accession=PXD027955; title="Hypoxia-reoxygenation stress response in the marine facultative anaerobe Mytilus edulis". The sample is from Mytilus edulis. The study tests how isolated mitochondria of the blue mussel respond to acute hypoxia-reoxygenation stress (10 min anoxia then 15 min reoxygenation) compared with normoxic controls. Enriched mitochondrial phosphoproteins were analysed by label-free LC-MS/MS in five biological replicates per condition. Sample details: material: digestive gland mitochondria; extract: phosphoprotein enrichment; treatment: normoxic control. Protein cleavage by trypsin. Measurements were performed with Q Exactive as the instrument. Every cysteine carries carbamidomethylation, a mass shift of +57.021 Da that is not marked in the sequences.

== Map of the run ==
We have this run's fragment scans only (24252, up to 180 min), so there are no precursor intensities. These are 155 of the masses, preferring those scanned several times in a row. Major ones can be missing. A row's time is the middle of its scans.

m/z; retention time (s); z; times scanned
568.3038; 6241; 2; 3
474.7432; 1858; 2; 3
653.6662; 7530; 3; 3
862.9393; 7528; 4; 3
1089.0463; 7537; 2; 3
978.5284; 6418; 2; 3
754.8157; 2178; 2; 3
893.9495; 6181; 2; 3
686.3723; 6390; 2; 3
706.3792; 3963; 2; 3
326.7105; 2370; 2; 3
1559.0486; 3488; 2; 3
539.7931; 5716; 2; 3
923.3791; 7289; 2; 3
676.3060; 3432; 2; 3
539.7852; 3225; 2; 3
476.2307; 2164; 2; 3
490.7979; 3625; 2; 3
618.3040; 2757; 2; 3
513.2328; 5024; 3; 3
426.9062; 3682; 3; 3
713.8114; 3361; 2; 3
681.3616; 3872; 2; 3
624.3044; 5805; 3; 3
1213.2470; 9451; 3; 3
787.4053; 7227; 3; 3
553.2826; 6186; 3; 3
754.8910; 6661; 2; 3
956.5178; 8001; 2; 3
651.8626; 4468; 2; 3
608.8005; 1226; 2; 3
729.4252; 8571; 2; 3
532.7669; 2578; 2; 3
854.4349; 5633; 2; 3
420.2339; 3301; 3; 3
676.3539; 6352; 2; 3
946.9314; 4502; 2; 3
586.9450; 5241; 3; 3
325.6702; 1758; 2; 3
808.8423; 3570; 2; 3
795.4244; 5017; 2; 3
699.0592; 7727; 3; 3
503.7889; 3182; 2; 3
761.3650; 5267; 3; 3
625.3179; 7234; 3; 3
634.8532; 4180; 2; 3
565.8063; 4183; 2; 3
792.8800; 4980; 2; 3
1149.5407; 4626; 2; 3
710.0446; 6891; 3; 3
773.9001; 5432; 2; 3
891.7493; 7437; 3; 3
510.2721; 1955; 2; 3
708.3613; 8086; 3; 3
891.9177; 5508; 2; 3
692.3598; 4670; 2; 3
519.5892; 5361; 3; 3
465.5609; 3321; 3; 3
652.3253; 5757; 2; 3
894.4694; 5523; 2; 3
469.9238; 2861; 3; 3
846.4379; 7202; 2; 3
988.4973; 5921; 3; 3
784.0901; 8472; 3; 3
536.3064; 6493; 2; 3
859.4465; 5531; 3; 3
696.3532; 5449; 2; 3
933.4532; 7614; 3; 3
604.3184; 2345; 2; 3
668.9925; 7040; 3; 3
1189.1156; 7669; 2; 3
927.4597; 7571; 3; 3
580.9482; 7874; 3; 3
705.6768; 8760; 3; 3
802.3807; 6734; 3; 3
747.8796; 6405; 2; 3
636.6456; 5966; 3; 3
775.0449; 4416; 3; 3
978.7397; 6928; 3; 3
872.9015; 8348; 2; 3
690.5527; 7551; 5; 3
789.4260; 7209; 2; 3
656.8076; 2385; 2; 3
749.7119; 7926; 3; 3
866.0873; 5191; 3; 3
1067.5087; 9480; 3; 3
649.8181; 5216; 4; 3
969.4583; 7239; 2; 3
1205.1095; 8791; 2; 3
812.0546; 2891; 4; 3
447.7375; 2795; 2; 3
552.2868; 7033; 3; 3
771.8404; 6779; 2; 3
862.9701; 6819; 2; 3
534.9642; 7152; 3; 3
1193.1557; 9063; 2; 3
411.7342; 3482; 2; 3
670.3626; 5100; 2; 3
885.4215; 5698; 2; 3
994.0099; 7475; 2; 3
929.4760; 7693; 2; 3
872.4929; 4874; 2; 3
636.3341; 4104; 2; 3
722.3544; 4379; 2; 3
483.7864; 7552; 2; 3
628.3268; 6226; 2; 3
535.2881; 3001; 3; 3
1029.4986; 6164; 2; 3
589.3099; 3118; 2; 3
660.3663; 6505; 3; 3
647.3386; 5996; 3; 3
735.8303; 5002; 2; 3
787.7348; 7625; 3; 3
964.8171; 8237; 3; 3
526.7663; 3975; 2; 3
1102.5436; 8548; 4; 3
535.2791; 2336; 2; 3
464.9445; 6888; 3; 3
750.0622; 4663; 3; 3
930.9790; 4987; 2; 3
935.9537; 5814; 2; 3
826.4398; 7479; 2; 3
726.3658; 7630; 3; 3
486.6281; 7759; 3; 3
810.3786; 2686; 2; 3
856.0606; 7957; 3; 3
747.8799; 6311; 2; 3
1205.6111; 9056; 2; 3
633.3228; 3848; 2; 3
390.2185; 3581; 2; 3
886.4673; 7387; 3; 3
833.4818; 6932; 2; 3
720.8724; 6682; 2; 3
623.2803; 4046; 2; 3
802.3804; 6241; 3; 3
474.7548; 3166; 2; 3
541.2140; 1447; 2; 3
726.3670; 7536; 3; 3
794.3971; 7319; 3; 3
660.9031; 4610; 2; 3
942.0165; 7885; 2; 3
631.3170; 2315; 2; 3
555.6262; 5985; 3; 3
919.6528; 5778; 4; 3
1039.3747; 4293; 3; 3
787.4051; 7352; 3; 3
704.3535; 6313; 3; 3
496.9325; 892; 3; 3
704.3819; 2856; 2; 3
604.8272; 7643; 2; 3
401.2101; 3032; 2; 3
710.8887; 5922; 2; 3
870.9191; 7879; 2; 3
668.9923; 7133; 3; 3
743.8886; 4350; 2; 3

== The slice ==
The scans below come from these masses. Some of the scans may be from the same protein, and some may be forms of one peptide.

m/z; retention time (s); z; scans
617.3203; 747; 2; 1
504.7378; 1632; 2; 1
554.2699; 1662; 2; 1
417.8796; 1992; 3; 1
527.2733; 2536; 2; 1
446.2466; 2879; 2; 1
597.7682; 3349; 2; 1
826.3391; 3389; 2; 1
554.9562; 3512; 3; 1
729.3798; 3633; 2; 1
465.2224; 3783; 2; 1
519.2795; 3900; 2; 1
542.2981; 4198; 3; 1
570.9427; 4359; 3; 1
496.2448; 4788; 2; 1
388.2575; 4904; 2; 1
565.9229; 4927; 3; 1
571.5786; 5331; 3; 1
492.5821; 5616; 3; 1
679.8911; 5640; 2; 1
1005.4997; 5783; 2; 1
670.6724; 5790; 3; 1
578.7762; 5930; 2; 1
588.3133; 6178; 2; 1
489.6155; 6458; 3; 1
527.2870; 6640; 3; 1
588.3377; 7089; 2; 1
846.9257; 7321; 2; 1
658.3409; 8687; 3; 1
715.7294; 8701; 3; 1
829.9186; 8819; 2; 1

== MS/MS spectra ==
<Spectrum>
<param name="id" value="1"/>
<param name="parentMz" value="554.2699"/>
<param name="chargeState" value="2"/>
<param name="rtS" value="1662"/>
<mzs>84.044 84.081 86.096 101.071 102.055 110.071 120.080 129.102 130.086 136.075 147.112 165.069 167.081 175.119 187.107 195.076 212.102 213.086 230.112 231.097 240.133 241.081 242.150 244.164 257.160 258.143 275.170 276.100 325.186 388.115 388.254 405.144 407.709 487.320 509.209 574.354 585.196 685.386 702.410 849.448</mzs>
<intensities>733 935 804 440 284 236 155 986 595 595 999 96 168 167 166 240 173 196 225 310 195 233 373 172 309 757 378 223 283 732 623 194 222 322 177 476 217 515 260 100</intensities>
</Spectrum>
Proposed sequence: EEM(+15.99)QSVLQK, probability 0.99
Identified fragments: y1 147.11 | y1-H2O 129.10 | Imm-K-NH3 84.08 | Imm-L/I 86.10 | y2-NH3 258.14 | Imm-E-H2O 84.04 | b3-H2O 388.12 | y3 388.25 | y1-NH3 130.09 | y6-NH3 685.39 | y5 574.35 | Imm-Q 101.07 | y2 275.17 | int. LQ 242.15 | y4 487.32 | a2 231.10 | y2-H2O 257.16 | a1 102.06 | y6 702.41 | b2-H2O 241.08 | int. M(+15.99)Q 276.10 | int. EM(+15.99)Q 405.14 | y4++ 244.16 | int. SV 187.11 | y7 849.45

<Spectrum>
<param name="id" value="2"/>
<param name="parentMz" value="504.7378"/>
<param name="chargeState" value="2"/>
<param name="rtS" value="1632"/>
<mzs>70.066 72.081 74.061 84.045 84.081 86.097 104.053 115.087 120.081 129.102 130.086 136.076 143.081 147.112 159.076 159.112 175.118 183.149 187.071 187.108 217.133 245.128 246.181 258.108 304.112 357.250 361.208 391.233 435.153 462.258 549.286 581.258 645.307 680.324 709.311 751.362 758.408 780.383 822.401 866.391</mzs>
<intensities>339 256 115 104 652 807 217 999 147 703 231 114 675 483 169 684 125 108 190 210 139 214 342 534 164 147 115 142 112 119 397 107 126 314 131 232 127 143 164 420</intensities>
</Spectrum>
Proposed sequence: AADAMSTDVK, probability 0.99
Identified fragments: a2 115.09 | y1-H2O 129.10 | b2 143.08 | Imm-K-NH3 84.08 | b3 258.11 | y1 147.11 | y8 866.39 | y5 549.29 | y2 246.18 | y6 680.32 | Imm-V 72.08 | y7 751.36 | y1-NH3 130.09 | Imm-M 104.05 | int. AD 187.07 | int. AD-CO 159.08 | int. STD 304.11 | y4 462.26 | y3 361.21 | Imm-T 74.06 | int. MSTD 435.15

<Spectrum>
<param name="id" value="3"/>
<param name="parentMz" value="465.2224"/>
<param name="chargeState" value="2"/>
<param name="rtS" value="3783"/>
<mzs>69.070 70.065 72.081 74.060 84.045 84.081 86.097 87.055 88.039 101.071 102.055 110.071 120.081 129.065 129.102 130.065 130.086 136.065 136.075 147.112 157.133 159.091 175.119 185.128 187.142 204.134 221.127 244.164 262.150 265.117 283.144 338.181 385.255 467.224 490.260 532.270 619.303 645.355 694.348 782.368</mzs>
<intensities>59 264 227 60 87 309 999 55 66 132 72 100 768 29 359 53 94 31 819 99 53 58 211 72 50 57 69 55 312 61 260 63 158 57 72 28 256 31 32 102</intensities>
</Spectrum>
Proposed sequence: FYELDSR, probability 0.98
Identified fragments: Imm-L/I 86.10 | Imm-Y 136.08 | Imm-F 120.08 | y2 262.15 | a2 283.14 | y5 619.30 | y1 175.12 | y6 782.37 | Imm-E-H2O 84.05 | Imm-E 102.06 | y4 490.26 | Imm-D 88.04

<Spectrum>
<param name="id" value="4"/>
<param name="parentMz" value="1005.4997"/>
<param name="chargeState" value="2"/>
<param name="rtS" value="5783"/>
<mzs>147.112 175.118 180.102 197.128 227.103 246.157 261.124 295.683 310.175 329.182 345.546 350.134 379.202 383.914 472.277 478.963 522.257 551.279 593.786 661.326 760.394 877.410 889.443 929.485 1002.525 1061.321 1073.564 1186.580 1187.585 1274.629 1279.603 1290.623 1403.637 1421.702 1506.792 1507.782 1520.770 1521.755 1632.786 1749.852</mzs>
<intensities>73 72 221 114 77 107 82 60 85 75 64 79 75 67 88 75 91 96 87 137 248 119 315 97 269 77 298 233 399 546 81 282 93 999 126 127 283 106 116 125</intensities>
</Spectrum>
Proposed sequence: LM(+15.99)TQVFSNALEVTNAEAR, probability 0.99
Identified fragments: y13 1421.70 | y12 1274.63 | y11 1187.59 | y8 889.44 | y10 1073.56 | y14 1520.77 | y9 1002.53 | y7 760.39 | y6 661.33 | y16 1749.85 | b2-CH4SO 197.13 | y2 246.16 | b2 261.12 | int. TQV 329.18 | y1 175.12

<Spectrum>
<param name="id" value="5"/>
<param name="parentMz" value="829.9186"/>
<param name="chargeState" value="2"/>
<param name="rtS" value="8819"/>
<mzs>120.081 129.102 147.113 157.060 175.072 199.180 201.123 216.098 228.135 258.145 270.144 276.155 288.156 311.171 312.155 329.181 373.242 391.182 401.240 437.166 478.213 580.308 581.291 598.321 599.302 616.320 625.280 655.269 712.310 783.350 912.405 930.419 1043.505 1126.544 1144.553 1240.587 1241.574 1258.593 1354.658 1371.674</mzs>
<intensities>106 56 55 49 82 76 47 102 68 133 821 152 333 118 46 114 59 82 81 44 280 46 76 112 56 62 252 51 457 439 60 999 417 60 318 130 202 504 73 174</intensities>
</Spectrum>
Proposed sequence: SSLLNTIFASFSDEK, probability 0.99
Identified fragments: y8 930.42 | b3-H2O 270.14 | y11 1258.59 | y6 712.31 | y7 783.35 | y9 1043.51 | b3 288.16 | y10 1144.55 | y4 478.21 | y5 625.28 | y11-NH3 1241.57 | y12 1371.67 | y2 276.16 | y2-H2O 258.15 | y11-H2O 1240.59 | int. LNT-H2O 311.17 | int. LNT 329.18 | b6-H2O 598.32 | Imm-F 120.08 | int. NT 216.10 | b2 175.07 | y3 391.18 | b4 401.24 | y12-NH3 1354.66 | int. LN 228.14 | y10-H2O 1126.54 | y8-H2O 912.41 | a4 373.24 | b6-NH3 599.30 | y1-H2O 129.10 | y1 147.11 | b2-H2O 157.06 | int. SL 201.12 | int. SFSD 437.17

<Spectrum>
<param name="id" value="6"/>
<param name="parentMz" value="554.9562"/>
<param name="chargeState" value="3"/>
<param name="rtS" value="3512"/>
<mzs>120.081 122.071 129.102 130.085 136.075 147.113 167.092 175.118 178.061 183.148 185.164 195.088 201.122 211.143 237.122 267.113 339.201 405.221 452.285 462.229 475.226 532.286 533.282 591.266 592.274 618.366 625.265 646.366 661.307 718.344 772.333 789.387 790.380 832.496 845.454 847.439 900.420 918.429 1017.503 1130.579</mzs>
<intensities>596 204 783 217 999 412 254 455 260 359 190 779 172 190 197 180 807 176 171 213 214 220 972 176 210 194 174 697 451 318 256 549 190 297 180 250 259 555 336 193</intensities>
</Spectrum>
Proposed sequence: GHPIQIVEAGEHTFK, probability 0.99
Identified fragments: b5 533.28 | int. PIQ 339.20 | y1-H2O 129.10 | b2 195.09 | b6 646.37 | Imm-F 120.08 | y8 918.43 | y7 789.39 | y1 147.11 | int. PI-CO 183.15 | y9 1017.50 | y6 718.34 | y8-H2O 900.42 | a2 167.09 | y4 532.29 | y1-NH3 130.09 | y10 1130.58 | int. PI 211.14 | b4 405.22 | int. PIQI 452.29

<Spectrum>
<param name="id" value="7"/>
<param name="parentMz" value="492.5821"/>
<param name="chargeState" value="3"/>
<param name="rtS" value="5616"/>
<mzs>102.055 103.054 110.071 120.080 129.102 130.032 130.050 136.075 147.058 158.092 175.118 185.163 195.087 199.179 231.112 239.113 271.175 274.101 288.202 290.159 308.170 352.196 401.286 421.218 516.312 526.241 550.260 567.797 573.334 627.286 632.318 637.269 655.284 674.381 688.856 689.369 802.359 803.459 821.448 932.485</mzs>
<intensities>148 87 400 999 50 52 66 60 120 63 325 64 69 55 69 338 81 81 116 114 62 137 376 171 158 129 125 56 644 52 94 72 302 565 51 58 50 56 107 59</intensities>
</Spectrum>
Proposed sequence: no reliable match

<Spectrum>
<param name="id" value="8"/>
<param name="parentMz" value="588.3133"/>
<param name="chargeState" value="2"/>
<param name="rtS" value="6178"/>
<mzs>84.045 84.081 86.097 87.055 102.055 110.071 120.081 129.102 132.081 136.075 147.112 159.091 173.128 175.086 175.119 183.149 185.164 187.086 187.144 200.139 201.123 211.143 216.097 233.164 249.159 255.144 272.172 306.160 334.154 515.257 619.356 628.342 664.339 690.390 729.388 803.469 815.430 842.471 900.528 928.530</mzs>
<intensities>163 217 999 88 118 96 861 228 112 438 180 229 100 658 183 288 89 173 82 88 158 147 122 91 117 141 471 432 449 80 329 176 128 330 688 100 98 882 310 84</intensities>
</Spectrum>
Proposed sequence: FWITINEPR, probability 0.50; else FWITLNEPR, probability 0.50
Identified fragments, taking the likeliest candidate: Imm-L/I 86.10 | y7 842.47 | Imm-F 120.08 | y6 729.39 | y2 272.17 | b2 334.15 | a2 306.16 | Imm-W 159.09 | y1 175.12 | y5 628.34 | Imm-E-H2O 84.05 | y2-NH3 255.14 | Imm-E 102.06 | Imm-N 87.06 | y4 515.26

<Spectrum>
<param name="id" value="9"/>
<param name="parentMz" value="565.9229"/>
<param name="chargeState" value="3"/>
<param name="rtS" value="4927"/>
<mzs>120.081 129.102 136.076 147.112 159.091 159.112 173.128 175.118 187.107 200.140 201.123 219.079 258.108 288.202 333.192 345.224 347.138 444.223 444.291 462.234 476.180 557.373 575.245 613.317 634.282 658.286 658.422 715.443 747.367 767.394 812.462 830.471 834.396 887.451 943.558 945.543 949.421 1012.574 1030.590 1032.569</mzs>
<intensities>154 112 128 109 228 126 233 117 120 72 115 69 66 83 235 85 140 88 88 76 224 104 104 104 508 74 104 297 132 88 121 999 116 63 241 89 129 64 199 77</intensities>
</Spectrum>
Proposed sequence: M(+15.99)AQEVTADSLGDEWK, probability 0.99
Identified fragments: y5 634.28 | y2 333.19 | Imm-W 159.09 | b4 476.18 | b3 347.14 | y6 747.37 | y8 949.42 | y7 834.40 | y1-H2O 129.10 | y1 147.11 | b5 575.25 | y3-H2O 444.22 | y3 462.23 | b6-H2O 658.29 | b2 219.08

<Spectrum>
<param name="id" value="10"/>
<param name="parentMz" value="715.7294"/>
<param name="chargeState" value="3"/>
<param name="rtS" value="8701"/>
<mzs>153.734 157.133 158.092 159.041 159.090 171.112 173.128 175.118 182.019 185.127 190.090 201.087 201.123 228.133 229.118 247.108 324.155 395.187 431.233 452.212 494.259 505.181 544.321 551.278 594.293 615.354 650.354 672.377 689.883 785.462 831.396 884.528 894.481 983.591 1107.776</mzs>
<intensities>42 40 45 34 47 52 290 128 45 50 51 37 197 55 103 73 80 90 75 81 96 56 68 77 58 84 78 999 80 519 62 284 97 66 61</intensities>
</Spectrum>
Proposed sequence: TVYTFVGPPEAVVLGALNAAR, probability 0.90
Identified fragments: y7 672.38 | y8 785.46 | a2 173.13 | y9 884.53 | b2 201.12 | y1 175.12 | int. PPEAV 494.26 | y6 615.35 | int. PPE 324.16 | y4 431.23 | y5 544.32 | y10 983.59 | b5-H2O 594.29 | int. LN 228.13 | int. AV 171.11 | int. AL 185.13 | y1-NH3 158.09 | int. AL-CO 157.13 | int. EA 201.09

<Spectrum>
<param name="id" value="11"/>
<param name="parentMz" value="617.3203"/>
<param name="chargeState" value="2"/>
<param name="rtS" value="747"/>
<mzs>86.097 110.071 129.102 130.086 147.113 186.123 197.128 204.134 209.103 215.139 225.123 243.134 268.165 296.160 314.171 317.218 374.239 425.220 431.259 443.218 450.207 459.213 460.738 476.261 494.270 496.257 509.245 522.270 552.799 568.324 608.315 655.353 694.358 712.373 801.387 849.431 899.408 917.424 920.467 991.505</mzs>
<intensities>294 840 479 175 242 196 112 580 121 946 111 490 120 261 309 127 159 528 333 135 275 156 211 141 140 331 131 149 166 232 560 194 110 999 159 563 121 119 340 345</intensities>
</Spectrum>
Proposed sequence: ELAAHGSHGGLGK, probability 0.99
Identified fragments: y8 712.37 | a2 215.14 | Imm-H 110.07 | y2 204.13 | y9 849.43 | parent-H2O++ 608.32 | y9++ 425.22 | b2 243.13 | y1-H2O 129.10 | y11 991.51 | y10 920.47 | y5 431.26 | y11++ 496.26 | b3 314.17 | Imm-L/I 86.10 | b10-H2O++ 450.21 | b3-H2O 296.16 | y1 147.11 | y6 568.32 | y10++ 460.74 | y2-H2O 186.12 | y7 655.35 | y1-NH3 130.09 | y12++ 552.80 | y4 374.24 | b10++ 459.21 | b5 522.27 | a5 494.27 | y3 317.22 | int. AH 209.10 | b10-H2O 899.41 | b10 917.42 | b2-H2O 225.12 | y8-H2O 694.36

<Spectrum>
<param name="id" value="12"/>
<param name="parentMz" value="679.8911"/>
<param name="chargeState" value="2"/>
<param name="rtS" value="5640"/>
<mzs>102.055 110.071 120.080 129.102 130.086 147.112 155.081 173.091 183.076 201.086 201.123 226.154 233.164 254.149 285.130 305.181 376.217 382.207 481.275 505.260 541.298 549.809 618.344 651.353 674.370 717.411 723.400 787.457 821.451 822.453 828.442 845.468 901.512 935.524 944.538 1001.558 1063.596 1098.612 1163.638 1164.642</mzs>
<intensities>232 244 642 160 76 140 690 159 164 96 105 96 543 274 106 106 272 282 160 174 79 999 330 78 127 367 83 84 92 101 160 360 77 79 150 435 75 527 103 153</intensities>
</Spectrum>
Proposed sequence: FIPGVQVLEAGTK, probability 0.90
Identified fragments: y11++ 549.81 | int. PG 155.08 | Imm-F 120.08 | a2 233.16 | y11 1098.61 | y10 1001.56 | y7 717.41 | y8 845.47 | y6 618.34 | int. PGVQ 382.21 | int. PGV 254.15 | y4 376.22 | Imm-E 102.06 | y5 505.26 | int. EA-H2O 183.08 | y1-H2O 129.10 | int. PGVQV 481.28 | y8-NH3 828.44 | int. EA-CO 173.09 | y9 944.54 | y1 147.11 | y3 305.18 | int. EA 201.09 | y11-NH3++ 541.30 | y1-NH3 130.09

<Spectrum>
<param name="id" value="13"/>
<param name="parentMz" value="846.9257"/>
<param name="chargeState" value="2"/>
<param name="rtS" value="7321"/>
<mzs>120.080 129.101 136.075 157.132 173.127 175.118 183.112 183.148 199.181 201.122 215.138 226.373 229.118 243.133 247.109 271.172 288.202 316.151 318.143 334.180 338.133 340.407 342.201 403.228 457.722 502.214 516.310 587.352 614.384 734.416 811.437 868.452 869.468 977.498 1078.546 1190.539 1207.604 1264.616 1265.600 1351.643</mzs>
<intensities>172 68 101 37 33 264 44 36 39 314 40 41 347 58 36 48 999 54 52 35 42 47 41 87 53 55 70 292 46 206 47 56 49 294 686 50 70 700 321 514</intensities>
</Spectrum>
Proposed sequence: LDLSGETENFALDIR, probability 0.99
Identified fragments: y2 288.20 | y11 1264.62 | y9 1078.55 | y12 1351.64 | b2 229.12 | a2 201.12 | y8 977.50 | y5 587.35 | y1 175.12 | y6 734.42 | Imm-F 120.08 | y3 403.23 | y4 516.31 | int. DLS 316.15 | y2-NH3 271.17 | b3 342.20

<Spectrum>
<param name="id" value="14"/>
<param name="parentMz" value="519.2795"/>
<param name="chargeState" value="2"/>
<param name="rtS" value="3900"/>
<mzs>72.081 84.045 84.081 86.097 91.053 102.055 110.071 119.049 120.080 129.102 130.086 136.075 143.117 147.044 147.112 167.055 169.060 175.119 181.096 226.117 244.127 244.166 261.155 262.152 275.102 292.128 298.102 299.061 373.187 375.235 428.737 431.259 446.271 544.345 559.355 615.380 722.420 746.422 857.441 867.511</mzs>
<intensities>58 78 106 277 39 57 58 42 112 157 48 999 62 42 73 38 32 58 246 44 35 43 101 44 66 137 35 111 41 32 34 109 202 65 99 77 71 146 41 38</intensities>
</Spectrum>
Proposed sequence: YQMAIGLNK, probability 0.90
Identified fragments: Imm-Y 136.08 | Imm-L/I 86.10 | y1-H2O 129.10 | y7 746.42 | b2 292.13 | y4 431.26 | Imm-K-NH3 84.08 | y2 261.16 | Imm-Q-NH3 84.05 | y6 615.38 | y1 147.11 | b2-NH3 275.10 | y5 544.35 | y1-NH3 130.09 | int. MAIG 373.19 | y2-NH3 244.13

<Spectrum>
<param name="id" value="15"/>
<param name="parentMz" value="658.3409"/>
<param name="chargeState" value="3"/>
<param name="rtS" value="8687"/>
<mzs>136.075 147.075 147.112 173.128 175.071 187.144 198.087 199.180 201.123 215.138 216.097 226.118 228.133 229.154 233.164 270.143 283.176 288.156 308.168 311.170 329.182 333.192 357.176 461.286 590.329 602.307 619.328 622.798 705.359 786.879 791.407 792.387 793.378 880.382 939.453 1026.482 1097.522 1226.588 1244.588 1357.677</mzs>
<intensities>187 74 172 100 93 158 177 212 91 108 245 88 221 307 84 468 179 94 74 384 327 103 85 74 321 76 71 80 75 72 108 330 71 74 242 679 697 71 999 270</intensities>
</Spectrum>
Relative to scan 5, this peptide measures about 314.18 Da heavier. The peaks in common include that scan's b2, b3 and y1. Shifted by that mass: that scan's y2 to 590.33 (y4 here), y3 to 705.36 (y5 here), y4 to 792.39 (y6 here), y5 to 939.45 (y7 here), y6 to 1026.48 (y8 here).
Proposed sequence: SSLLNTIFASFSDEKWK, probability 0.99
Identified fragments: y10 1244.59 | y9 1097.52 | y8 1026.48 | b3-H2O 270.14 | int. LNT-H2O 311.17 | y6 792.39 | int. LNT 329.18 | y4 590.33 | y11 1357.68 | int. NT 216.10 | y7 939.45 | int. LN 228.13 | int. NT-H2O 198.09 | y1 147.11 | int. TI-CO 187.14 | int. TI 215.14 | y2 333.19 | int. SL-CO 173.13 | b3 288.16 | b2 175.07 | int. SL 201.12 | y10++ 622.80 | y5 705.36 | y3 461.29 | a2 147.08 | y13++ 786.88 | y10-H2O 1226.59

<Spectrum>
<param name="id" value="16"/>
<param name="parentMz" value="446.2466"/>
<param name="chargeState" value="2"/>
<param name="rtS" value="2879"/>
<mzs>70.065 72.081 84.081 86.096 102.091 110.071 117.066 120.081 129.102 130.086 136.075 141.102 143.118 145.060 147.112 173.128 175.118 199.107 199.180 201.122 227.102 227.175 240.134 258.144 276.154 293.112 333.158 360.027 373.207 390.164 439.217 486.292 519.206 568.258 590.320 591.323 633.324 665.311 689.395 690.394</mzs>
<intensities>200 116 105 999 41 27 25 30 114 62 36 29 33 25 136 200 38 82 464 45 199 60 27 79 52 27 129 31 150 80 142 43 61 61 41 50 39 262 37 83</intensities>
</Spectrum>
Proposed sequence: LIPEYEK, probability 0.99
Identified fragments: Imm-L/I 86.10 | a2 199.18 | y5 665.31 | Imm-P 70.07 | int. PE 227.10 | y3 439.22 | y1 147.11 | y5++ 333.16 | y1-H2O 129.10 | Imm-K-NH3 84.08 | int. PE-CO 199.11 | int. PEY 390.16 | y2-H2O 258.14 | y1-NH3 130.09 | int. PEYE 519.21 | y4 568.26 | b2 227.18 | y2 276.15 | Imm-Y 136.08 | int. EY 293.11

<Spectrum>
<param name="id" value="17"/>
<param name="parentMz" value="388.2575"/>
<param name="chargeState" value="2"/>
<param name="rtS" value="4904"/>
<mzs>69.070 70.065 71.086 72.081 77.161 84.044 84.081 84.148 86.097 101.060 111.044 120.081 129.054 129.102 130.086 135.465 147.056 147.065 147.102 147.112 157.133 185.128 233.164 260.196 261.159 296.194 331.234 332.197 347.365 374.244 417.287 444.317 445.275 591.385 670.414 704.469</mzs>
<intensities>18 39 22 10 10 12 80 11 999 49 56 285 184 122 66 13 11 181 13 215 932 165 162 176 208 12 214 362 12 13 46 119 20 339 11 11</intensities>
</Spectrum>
Proposed sequence: AIFLALK, probability 0.99
Identified fragments: Imm-L/I 86.10 | a2 157.13 | b3 332.20 | y5 591.39 | Imm-F 120.08 | y1 147.11 | y3 331.23 | int. IF 261.16 | y2 260.20 | b2 185.13 | int. IF-CO 233.16 | y1-H2O 129.10 | y4 444.32 | Imm-K-NH3 84.08 | y1-NH3 130.09 | a4 417.29 | b4 445.28 | int. IFL 374.24 | y5++ 296.19 | y6 704.47

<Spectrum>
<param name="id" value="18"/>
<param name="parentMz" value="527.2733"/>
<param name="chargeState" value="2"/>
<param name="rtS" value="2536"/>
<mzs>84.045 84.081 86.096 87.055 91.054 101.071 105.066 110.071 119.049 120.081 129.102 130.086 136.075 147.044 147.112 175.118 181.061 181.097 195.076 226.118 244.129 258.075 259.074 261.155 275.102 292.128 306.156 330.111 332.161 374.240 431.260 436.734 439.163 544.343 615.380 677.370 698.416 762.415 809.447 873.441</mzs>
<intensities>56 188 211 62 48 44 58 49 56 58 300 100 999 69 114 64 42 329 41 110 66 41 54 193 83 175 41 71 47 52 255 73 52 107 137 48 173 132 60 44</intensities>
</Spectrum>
Against scan 14, the neutral mass is about 15.99 Da heavier. Shared peaks include scan 14's b2, y1, y2, y4, y5 and y6. Shifted by that mass: scan 14's y7 to 762.42.
Proposed sequence: YQM(+15.99)AIGLNK, probability 0.99
Identified fragments: Imm-Y 136.08 | y1-H2O 129.10 | y4 431.26 | Imm-L/I 86.10 | y2 261.16 | Imm-K-NH3 84.08 | b2 292.13 | y7-CH4SO 698.42 | y6 615.38 | y7 762.42 | y1 147.11 | y5 544.34 | y1-NH3 130.09 | b2-NH3 275.10 | y2-NH3 244.13 | Imm-N 87.06 | Imm-Q-NH3 84.05 | y3 374.24 | b3 439.16 | int. M(+15.99)AI 332.16 | Imm-Q 101.07 | y8-NH3 873.44

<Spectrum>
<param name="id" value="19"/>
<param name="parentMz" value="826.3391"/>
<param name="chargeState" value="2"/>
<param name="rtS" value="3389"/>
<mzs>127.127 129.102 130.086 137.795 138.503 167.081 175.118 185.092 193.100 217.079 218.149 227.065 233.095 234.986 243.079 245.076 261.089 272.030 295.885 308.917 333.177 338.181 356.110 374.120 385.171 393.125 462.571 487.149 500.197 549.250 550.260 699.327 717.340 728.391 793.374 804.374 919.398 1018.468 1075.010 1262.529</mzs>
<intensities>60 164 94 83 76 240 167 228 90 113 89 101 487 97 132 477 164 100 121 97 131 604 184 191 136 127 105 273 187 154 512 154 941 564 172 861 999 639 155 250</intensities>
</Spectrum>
Proposed sequence: EMEDEVDSPATDDAK, probability 0.99
Identified fragments: y9 919.40 | y7 717.34 | y8 804.37 | y10 1018.47 | a2 233.10 | int. ED 245.08 | b4-H2O 487.15 | y12 1262.53 | int. SP-H2O 167.08 | int. SP 185.09 | int. EDE 374.12 | int. PATDD 500.20 | int. EDE-H2O 356.11 | y1-H2O 129.10 | b2 261.09 | y7-H2O 699.33 | y5 549.25 | int. PATD 385.17 | b2-H2O 243.08 | y3 333.18 | int. TD 217.08 | int. ED-H2O 227.07 | y1-NH3 130.09 | y2 218.15

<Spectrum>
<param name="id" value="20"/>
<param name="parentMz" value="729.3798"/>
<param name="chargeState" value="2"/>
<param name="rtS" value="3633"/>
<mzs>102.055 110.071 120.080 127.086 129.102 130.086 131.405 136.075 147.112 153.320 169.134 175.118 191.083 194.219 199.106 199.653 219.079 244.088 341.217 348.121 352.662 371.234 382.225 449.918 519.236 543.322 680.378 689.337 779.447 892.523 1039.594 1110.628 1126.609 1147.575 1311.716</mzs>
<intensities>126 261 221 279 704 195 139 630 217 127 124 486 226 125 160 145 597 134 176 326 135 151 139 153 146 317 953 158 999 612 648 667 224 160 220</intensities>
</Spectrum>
Proposed sequence: M(+15.99)AEAFIVHSAPIR, probability 0.99
Identified fragments: y7 779.45 | y6 680.38 | y10 1110.63 | y9 1039.59 | y8 892.52 | b2 219.08 | y1 175.12 | b3 348.12 | y5 543.32 | Imm-H 110.07 | a2 191.08 | Imm-F 120.08 | Imm-E 102.06

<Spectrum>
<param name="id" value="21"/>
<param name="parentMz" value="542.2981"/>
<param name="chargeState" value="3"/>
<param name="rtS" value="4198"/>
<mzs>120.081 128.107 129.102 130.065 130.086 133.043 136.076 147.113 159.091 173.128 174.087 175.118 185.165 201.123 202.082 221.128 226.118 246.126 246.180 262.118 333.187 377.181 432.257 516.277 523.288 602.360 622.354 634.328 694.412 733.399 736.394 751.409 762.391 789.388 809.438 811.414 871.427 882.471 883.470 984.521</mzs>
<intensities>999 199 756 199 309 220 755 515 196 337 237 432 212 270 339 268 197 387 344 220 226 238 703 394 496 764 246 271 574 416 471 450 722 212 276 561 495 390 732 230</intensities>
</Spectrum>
Proposed sequence: no peptide assigned

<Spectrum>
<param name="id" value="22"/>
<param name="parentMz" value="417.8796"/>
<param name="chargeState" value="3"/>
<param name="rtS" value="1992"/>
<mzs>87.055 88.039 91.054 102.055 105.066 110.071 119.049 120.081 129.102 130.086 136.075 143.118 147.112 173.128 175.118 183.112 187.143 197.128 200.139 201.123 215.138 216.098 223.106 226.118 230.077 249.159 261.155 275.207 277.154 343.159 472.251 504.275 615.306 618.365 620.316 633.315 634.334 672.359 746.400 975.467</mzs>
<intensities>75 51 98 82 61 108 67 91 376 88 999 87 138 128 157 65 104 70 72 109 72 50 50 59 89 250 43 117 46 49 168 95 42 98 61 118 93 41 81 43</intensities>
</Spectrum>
Proposed sequence: YINDLENDKK, probability 0.99
Identified fragments: Imm-Y 136.08 | y1-H2O 129.10 | a2 249.16 | y1 147.11 | y5 633.32 | y2 275.21 | y4 504.28 | int. ND 230.08 | y1-NH3 130.09 | Imm-E 102.06 | y6 746.40 | Imm-N 87.06 | Imm-D 88.04 | int. IND 343.16 | b2 277.15 | y8 975.47 | y5-H2O 615.31

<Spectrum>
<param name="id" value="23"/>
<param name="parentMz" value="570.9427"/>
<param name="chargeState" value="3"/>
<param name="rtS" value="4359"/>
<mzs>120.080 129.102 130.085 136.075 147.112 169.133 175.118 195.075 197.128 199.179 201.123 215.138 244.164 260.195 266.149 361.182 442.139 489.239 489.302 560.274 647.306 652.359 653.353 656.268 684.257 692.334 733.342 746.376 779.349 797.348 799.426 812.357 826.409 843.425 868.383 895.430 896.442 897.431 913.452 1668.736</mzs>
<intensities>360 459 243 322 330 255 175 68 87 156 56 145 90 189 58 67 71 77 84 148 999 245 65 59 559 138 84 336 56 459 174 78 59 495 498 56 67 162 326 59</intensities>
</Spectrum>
Proposed sequence: (+42.01)-M(+15.99)DHEILAPVSAQGER, probability 0.99
Identified fragments: y6 647.31 | b5 684.26 | b7 868.38 | y8 843.43 | b6 797.35 | y7 746.38 | int. PV-CO 169.13 | y1 175.12 | y9-NH3 897.43 | y5 560.27 | int. PV 197.13 | y4 489.24 | b3 442.14 | y9-H2O 896.44 | y3 361.18 | a5 656.27 | y8-NH3 826.41

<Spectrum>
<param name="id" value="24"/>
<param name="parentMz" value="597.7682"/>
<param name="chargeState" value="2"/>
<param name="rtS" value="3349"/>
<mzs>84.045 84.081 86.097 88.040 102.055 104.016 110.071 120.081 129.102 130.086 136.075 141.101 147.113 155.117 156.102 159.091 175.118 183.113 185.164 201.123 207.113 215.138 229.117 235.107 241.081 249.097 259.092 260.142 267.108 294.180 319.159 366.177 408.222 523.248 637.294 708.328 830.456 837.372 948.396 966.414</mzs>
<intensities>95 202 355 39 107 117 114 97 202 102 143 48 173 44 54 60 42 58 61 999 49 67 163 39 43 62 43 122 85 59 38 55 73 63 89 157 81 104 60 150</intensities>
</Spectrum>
Proposed sequence: DIEEANDNFK, probability 0.99
Identified fragments: a2 201.12 | Imm-L/I 86.10 | y1-H2O 129.10 | Imm-K-NH3 84.08 | y1 147.11 | b2 229.12 | y6 708.33 | y8 966.41 | Imm-E 102.06 | y7 837.37 | y1-NH3 130.09 | Imm-F 120.08 | Imm-E-H2O 84.05 | y5 637.29 | y3 408.22 | y4 523.25 | y8-H2O 948.40 | y2 294.18 | int. EE-H2O 241.08 | int. EE 259.09 | a1 88.04

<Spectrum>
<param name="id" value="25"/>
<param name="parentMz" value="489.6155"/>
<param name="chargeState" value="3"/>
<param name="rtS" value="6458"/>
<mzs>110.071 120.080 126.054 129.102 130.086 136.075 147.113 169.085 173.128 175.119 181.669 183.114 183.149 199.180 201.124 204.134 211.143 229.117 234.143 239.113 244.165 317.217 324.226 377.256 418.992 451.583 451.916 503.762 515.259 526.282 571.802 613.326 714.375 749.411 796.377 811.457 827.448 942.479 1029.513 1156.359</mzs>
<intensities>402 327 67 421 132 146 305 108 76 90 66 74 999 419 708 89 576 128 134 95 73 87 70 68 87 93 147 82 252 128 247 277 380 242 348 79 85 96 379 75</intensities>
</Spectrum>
Proposed sequence: no peptide assigned

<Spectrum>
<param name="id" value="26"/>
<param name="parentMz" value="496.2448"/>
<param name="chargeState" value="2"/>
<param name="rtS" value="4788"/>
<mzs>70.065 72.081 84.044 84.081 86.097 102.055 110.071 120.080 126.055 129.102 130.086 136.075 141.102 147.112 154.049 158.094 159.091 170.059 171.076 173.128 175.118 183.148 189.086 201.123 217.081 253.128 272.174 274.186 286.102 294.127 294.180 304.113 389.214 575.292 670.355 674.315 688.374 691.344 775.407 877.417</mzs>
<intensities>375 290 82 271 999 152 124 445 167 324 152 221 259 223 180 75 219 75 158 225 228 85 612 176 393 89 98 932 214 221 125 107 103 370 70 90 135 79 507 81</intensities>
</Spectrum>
Proposed sequence: SESIWDVR, probability 0.99
Identified fragments: Imm-L/I 86.10 | y2 274.19 | a2 189.09 | y6 775.41 | b2 217.08 | y4 575.29 | Imm-V 72.08 | y1 175.12 | int. SI-CO 173.13 | Imm-W 159.09 | b3-H2O 286.10 | int. SI 201.12 | Imm-E 102.06 | y5 688.37 | b3 304.11 | y3 389.21 | Imm-E-H2O 84.04 | y1-NH3 158.09

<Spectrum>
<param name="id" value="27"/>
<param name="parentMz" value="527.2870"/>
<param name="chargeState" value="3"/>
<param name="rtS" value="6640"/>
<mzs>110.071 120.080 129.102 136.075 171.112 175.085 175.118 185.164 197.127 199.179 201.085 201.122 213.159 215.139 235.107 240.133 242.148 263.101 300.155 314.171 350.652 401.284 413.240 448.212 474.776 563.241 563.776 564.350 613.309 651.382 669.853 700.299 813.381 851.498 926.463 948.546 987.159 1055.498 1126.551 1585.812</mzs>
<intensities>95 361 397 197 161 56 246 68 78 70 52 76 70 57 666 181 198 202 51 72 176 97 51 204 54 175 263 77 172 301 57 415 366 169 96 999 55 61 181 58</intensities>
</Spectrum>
Proposed sequence: AGILVAEILHDASDR, probability 0.99
Identified fragments: y6 700.30 | y7 813.38 | y10++ 563.78 | y1 175.12 | y4 448.21 | b3 242.15 | y10 1126.55 | y6++ 350.65 | y5 563.24 | y11++ 613.31 | y8 926.46 | Imm-H 110.07 | int. AEI 314.17 | y9 1055.50 | y12++ 669.85 | int. VAE 300.16 | int. LVAE 413.24

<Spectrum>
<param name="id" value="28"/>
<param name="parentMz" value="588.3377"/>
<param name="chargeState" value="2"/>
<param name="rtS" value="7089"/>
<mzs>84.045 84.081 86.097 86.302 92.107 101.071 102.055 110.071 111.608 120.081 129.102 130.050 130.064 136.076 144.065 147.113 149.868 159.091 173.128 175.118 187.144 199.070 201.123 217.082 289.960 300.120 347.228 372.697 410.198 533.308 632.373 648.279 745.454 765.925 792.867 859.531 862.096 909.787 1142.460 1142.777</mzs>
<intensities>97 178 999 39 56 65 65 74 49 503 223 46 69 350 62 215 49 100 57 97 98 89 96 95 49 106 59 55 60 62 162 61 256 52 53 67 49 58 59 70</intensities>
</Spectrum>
Proposed sequence: DTTLIVWSIK, probability 0.99
Identified fragments: Imm-L/I 86.10 | y6 745.45 | y1-H2O 129.10 | y1 147.11 | Imm-K-NH3 84.08 | y5 632.37 | b3-H2O 300.12 | Imm-W 159.09 | int. SI 201.12 | b2 217.08 | b2-H2O 199.07 | y4 533.31 | y3 347.23 | int. SI-CO 173.13

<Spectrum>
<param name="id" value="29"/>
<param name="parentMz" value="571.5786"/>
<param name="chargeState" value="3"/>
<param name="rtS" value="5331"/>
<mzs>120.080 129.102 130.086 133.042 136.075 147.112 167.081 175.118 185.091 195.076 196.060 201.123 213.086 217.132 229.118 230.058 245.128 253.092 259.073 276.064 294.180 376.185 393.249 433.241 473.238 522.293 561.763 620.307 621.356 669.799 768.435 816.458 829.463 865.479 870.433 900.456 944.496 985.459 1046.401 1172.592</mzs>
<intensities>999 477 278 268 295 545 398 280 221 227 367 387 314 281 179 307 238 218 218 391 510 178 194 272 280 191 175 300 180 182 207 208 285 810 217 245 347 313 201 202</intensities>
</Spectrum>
Proposed sequence: unidentified

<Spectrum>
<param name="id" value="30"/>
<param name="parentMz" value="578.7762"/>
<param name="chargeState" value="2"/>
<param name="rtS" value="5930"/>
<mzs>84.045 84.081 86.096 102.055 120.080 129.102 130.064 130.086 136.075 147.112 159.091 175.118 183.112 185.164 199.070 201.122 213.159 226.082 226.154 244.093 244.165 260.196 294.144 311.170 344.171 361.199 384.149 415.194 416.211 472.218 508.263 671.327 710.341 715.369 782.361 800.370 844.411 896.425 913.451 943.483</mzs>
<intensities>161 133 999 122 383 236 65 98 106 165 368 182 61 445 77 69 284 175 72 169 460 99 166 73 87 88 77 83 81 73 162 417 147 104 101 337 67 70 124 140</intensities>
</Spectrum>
Proposed sequence: ENIEYFWR, probability 0.99
Identified fragments: Imm-L/I 86.10 | y4 671.33 | Imm-F 120.08 | Imm-W 159.09 | y5 800.37 | y1 175.12 | b2-H2O 226.08 | b2 244.09 | y3 508.26 | Imm-E-H2O 84.05 | y6 913.45 | a1 102.06 | Imm-Y 136.08 | y5-H2O 782.36 | y2 361.20 | y2-NH3 344.17 | y6-NH3 896.43

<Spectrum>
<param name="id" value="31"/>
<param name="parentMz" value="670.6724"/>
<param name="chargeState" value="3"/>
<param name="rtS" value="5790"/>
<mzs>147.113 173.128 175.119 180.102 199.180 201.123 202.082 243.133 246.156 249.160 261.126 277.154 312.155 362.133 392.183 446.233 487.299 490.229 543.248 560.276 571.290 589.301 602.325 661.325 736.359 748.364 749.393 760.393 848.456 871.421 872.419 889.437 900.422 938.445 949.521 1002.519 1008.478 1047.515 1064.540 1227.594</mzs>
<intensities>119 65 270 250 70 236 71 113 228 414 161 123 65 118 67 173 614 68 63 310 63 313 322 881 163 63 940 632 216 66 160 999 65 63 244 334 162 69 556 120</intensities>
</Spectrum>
The same neutral mass as scan 4, in a different charge state and at about the same time. Shared peaks include scan 4's b2, y1, y2, y6, y7, y8 and y9.
Proposed sequence: LM(+15.99)TQVFSNALEVTNAEAR, probability 0.99
Identified fragments: y8 889.44 | y6 661.33 | y7 760.39 | y9 1002.52 | b5 589.30 | y5 560.28 | y1 175.12 | int. VT 201.12 | y2 246.16 | y4 446.23 | b9 1008.48 | b2 261.13 | int. LE 243.13 | int. SN 202.08 | b4 490.23 | y8-H2O 871.42 | int. VT-CO 173.13 | b5-H2O 571.29 | y5-NH3 543.25

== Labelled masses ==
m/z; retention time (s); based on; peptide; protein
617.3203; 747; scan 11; ELAAHGSHGGLGK; Uncharacterized protein (A0A8S3U979)
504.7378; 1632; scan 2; AADAMSTDVK; protein disulfide-isomerase (A0A8S3QTX6)
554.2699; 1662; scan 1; EEM(+15.99)QSVLQK; Large ribosomal subunit protein eL36 (A0A8S3R313)
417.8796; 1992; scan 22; YINDLENDKK; HUGT (A0A8S3T7P7)
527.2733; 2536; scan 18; YQM(+15.99)AIGLNK; Large ribosomal subunit protein eL36 (A0A8S3R313)
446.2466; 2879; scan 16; LIPEYEK; protein disulfide-isomerase (A0A8S3QTX6)
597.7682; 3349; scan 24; DIEEANDNFK; ATL (A0A8S3PUR0)
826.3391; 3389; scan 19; EMEDEVDSPATDDAK; NPTN (A0A8S3UDJ7)
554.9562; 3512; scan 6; GHPIQIVEAGEHTFK; ATL (A0A8S3PUR0)
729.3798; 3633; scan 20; M(+15.99)AEAFIVHSAPIR; HUGT (A0A8S3T7P7)
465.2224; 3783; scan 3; FYELDSR; Formimidoyltransferase-cyclodeaminase (A0A8S3UY74)
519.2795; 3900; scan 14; YQMAIGLNK; Large ribosomal subunit protein eL36 (A0A8S3R313)
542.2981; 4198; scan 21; unassigned; -
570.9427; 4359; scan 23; (+42.01)-M(+15.99)DHEILAPVSAQGER; ATL (A0A8S3PUR0)
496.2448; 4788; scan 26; SESIWDVR; beta-glucosidase (A0A8S3RN05)
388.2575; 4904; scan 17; AIFLALK; HUGT (A0A8S3T7P7)
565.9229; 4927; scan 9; M(+15.99)AQEVTADSLGDEWK; 40S ribosomal protein S6 (A0A8S3QFE6)
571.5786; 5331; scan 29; unassigned; -
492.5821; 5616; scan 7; unassigned; -
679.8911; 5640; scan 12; FIPGVQVLEAGTK; NFU1 iron-sulfur cluster scaffold homolog, mitochondrial (A0A8S3RXF6)
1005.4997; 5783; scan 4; LM(+15.99)TQVFSNALEVTNAEAR; Uncharacterized protein (A0A8S3U979)
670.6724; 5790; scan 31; LM(+15.99)TQVFSNALEVTNAEAR; Uncharacterized protein (A0A8S3U979)
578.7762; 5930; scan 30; ENIEYFWR; HUGT (A0A8S3T7P7)
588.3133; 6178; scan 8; FWITINEPR (I or L uncertain); a variant or close relative of beta-glucosidase (A0A8S3RN05)
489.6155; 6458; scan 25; unassigned; -
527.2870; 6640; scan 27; AGILVAEILHDASDR; EIF4G (A0A8S3T185)
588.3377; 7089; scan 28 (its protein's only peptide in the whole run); DTTLIVWSIK; TBL2 (A0A8S3RUJ5) (rests on one peptide)
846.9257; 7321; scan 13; LDLSGETENFALDIR; HUGT (A0A8S3T7P7)
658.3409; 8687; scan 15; SSLLNTIFASFSDEKWK; Uncharacterized protein (A0A8S3U979)
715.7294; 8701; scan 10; TVYTFVGPPEAVVLGALNAAR; Formimidoyltransferase-cyclodeaminase (A0A8S3UY74)
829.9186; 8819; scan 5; SSLLNTIFASFSDEK; Uncharacterized protein (A0A8S3U979)

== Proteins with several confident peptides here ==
- Scans 1, 14 and 18: 2 peptides of Large ribosomal subunit protein eL36 (MEDL_18049, A0A8S3R313). These scans cover residues 49-57 and 135-143 of its 151 residues.
- Scans 2 and 16: 2 peptides of protein disulfide-isomerase (MEDL_14712, A0A8S3QTX6). These scans cover residues 254-260 and 368-377 of its 1576 residues.
- Scans 3 and 10: 2 peptides of Formimidoyltransferase-cyclodeaminase (MEDL_62686, A0A8S3UY74). These scans cover residues 47-67 and 401-407 of its 1008 residues.
- Scans 4, 5, 11, 15 and 31: 4 peptides of Uncharacterized protein (MEDL_54543, A0A8S3U979). These scans cover residues 150-179 and 374-391 of its 526 residues.
- Scans 6, 23 and 24: 3 peptides of ATL (MEDL_2902, A0A8S3PUR0). These scans cover residues 1-15, 18-32 and 384-393 of its 508 residues.
- Scans 8 and 26: 2 peptides of beta-glucosidase (MEDL_24477, A0A8S3RN05) or of its close relatives.
- Scans 13, 17, 20, 22 and 30: 5 peptides of HUGT (MEDL_42538, A0A8S3T7P7). These scans cover residues 22-29, 395-409, 415-424, 471-483 and 759-765 of its 1215 residues.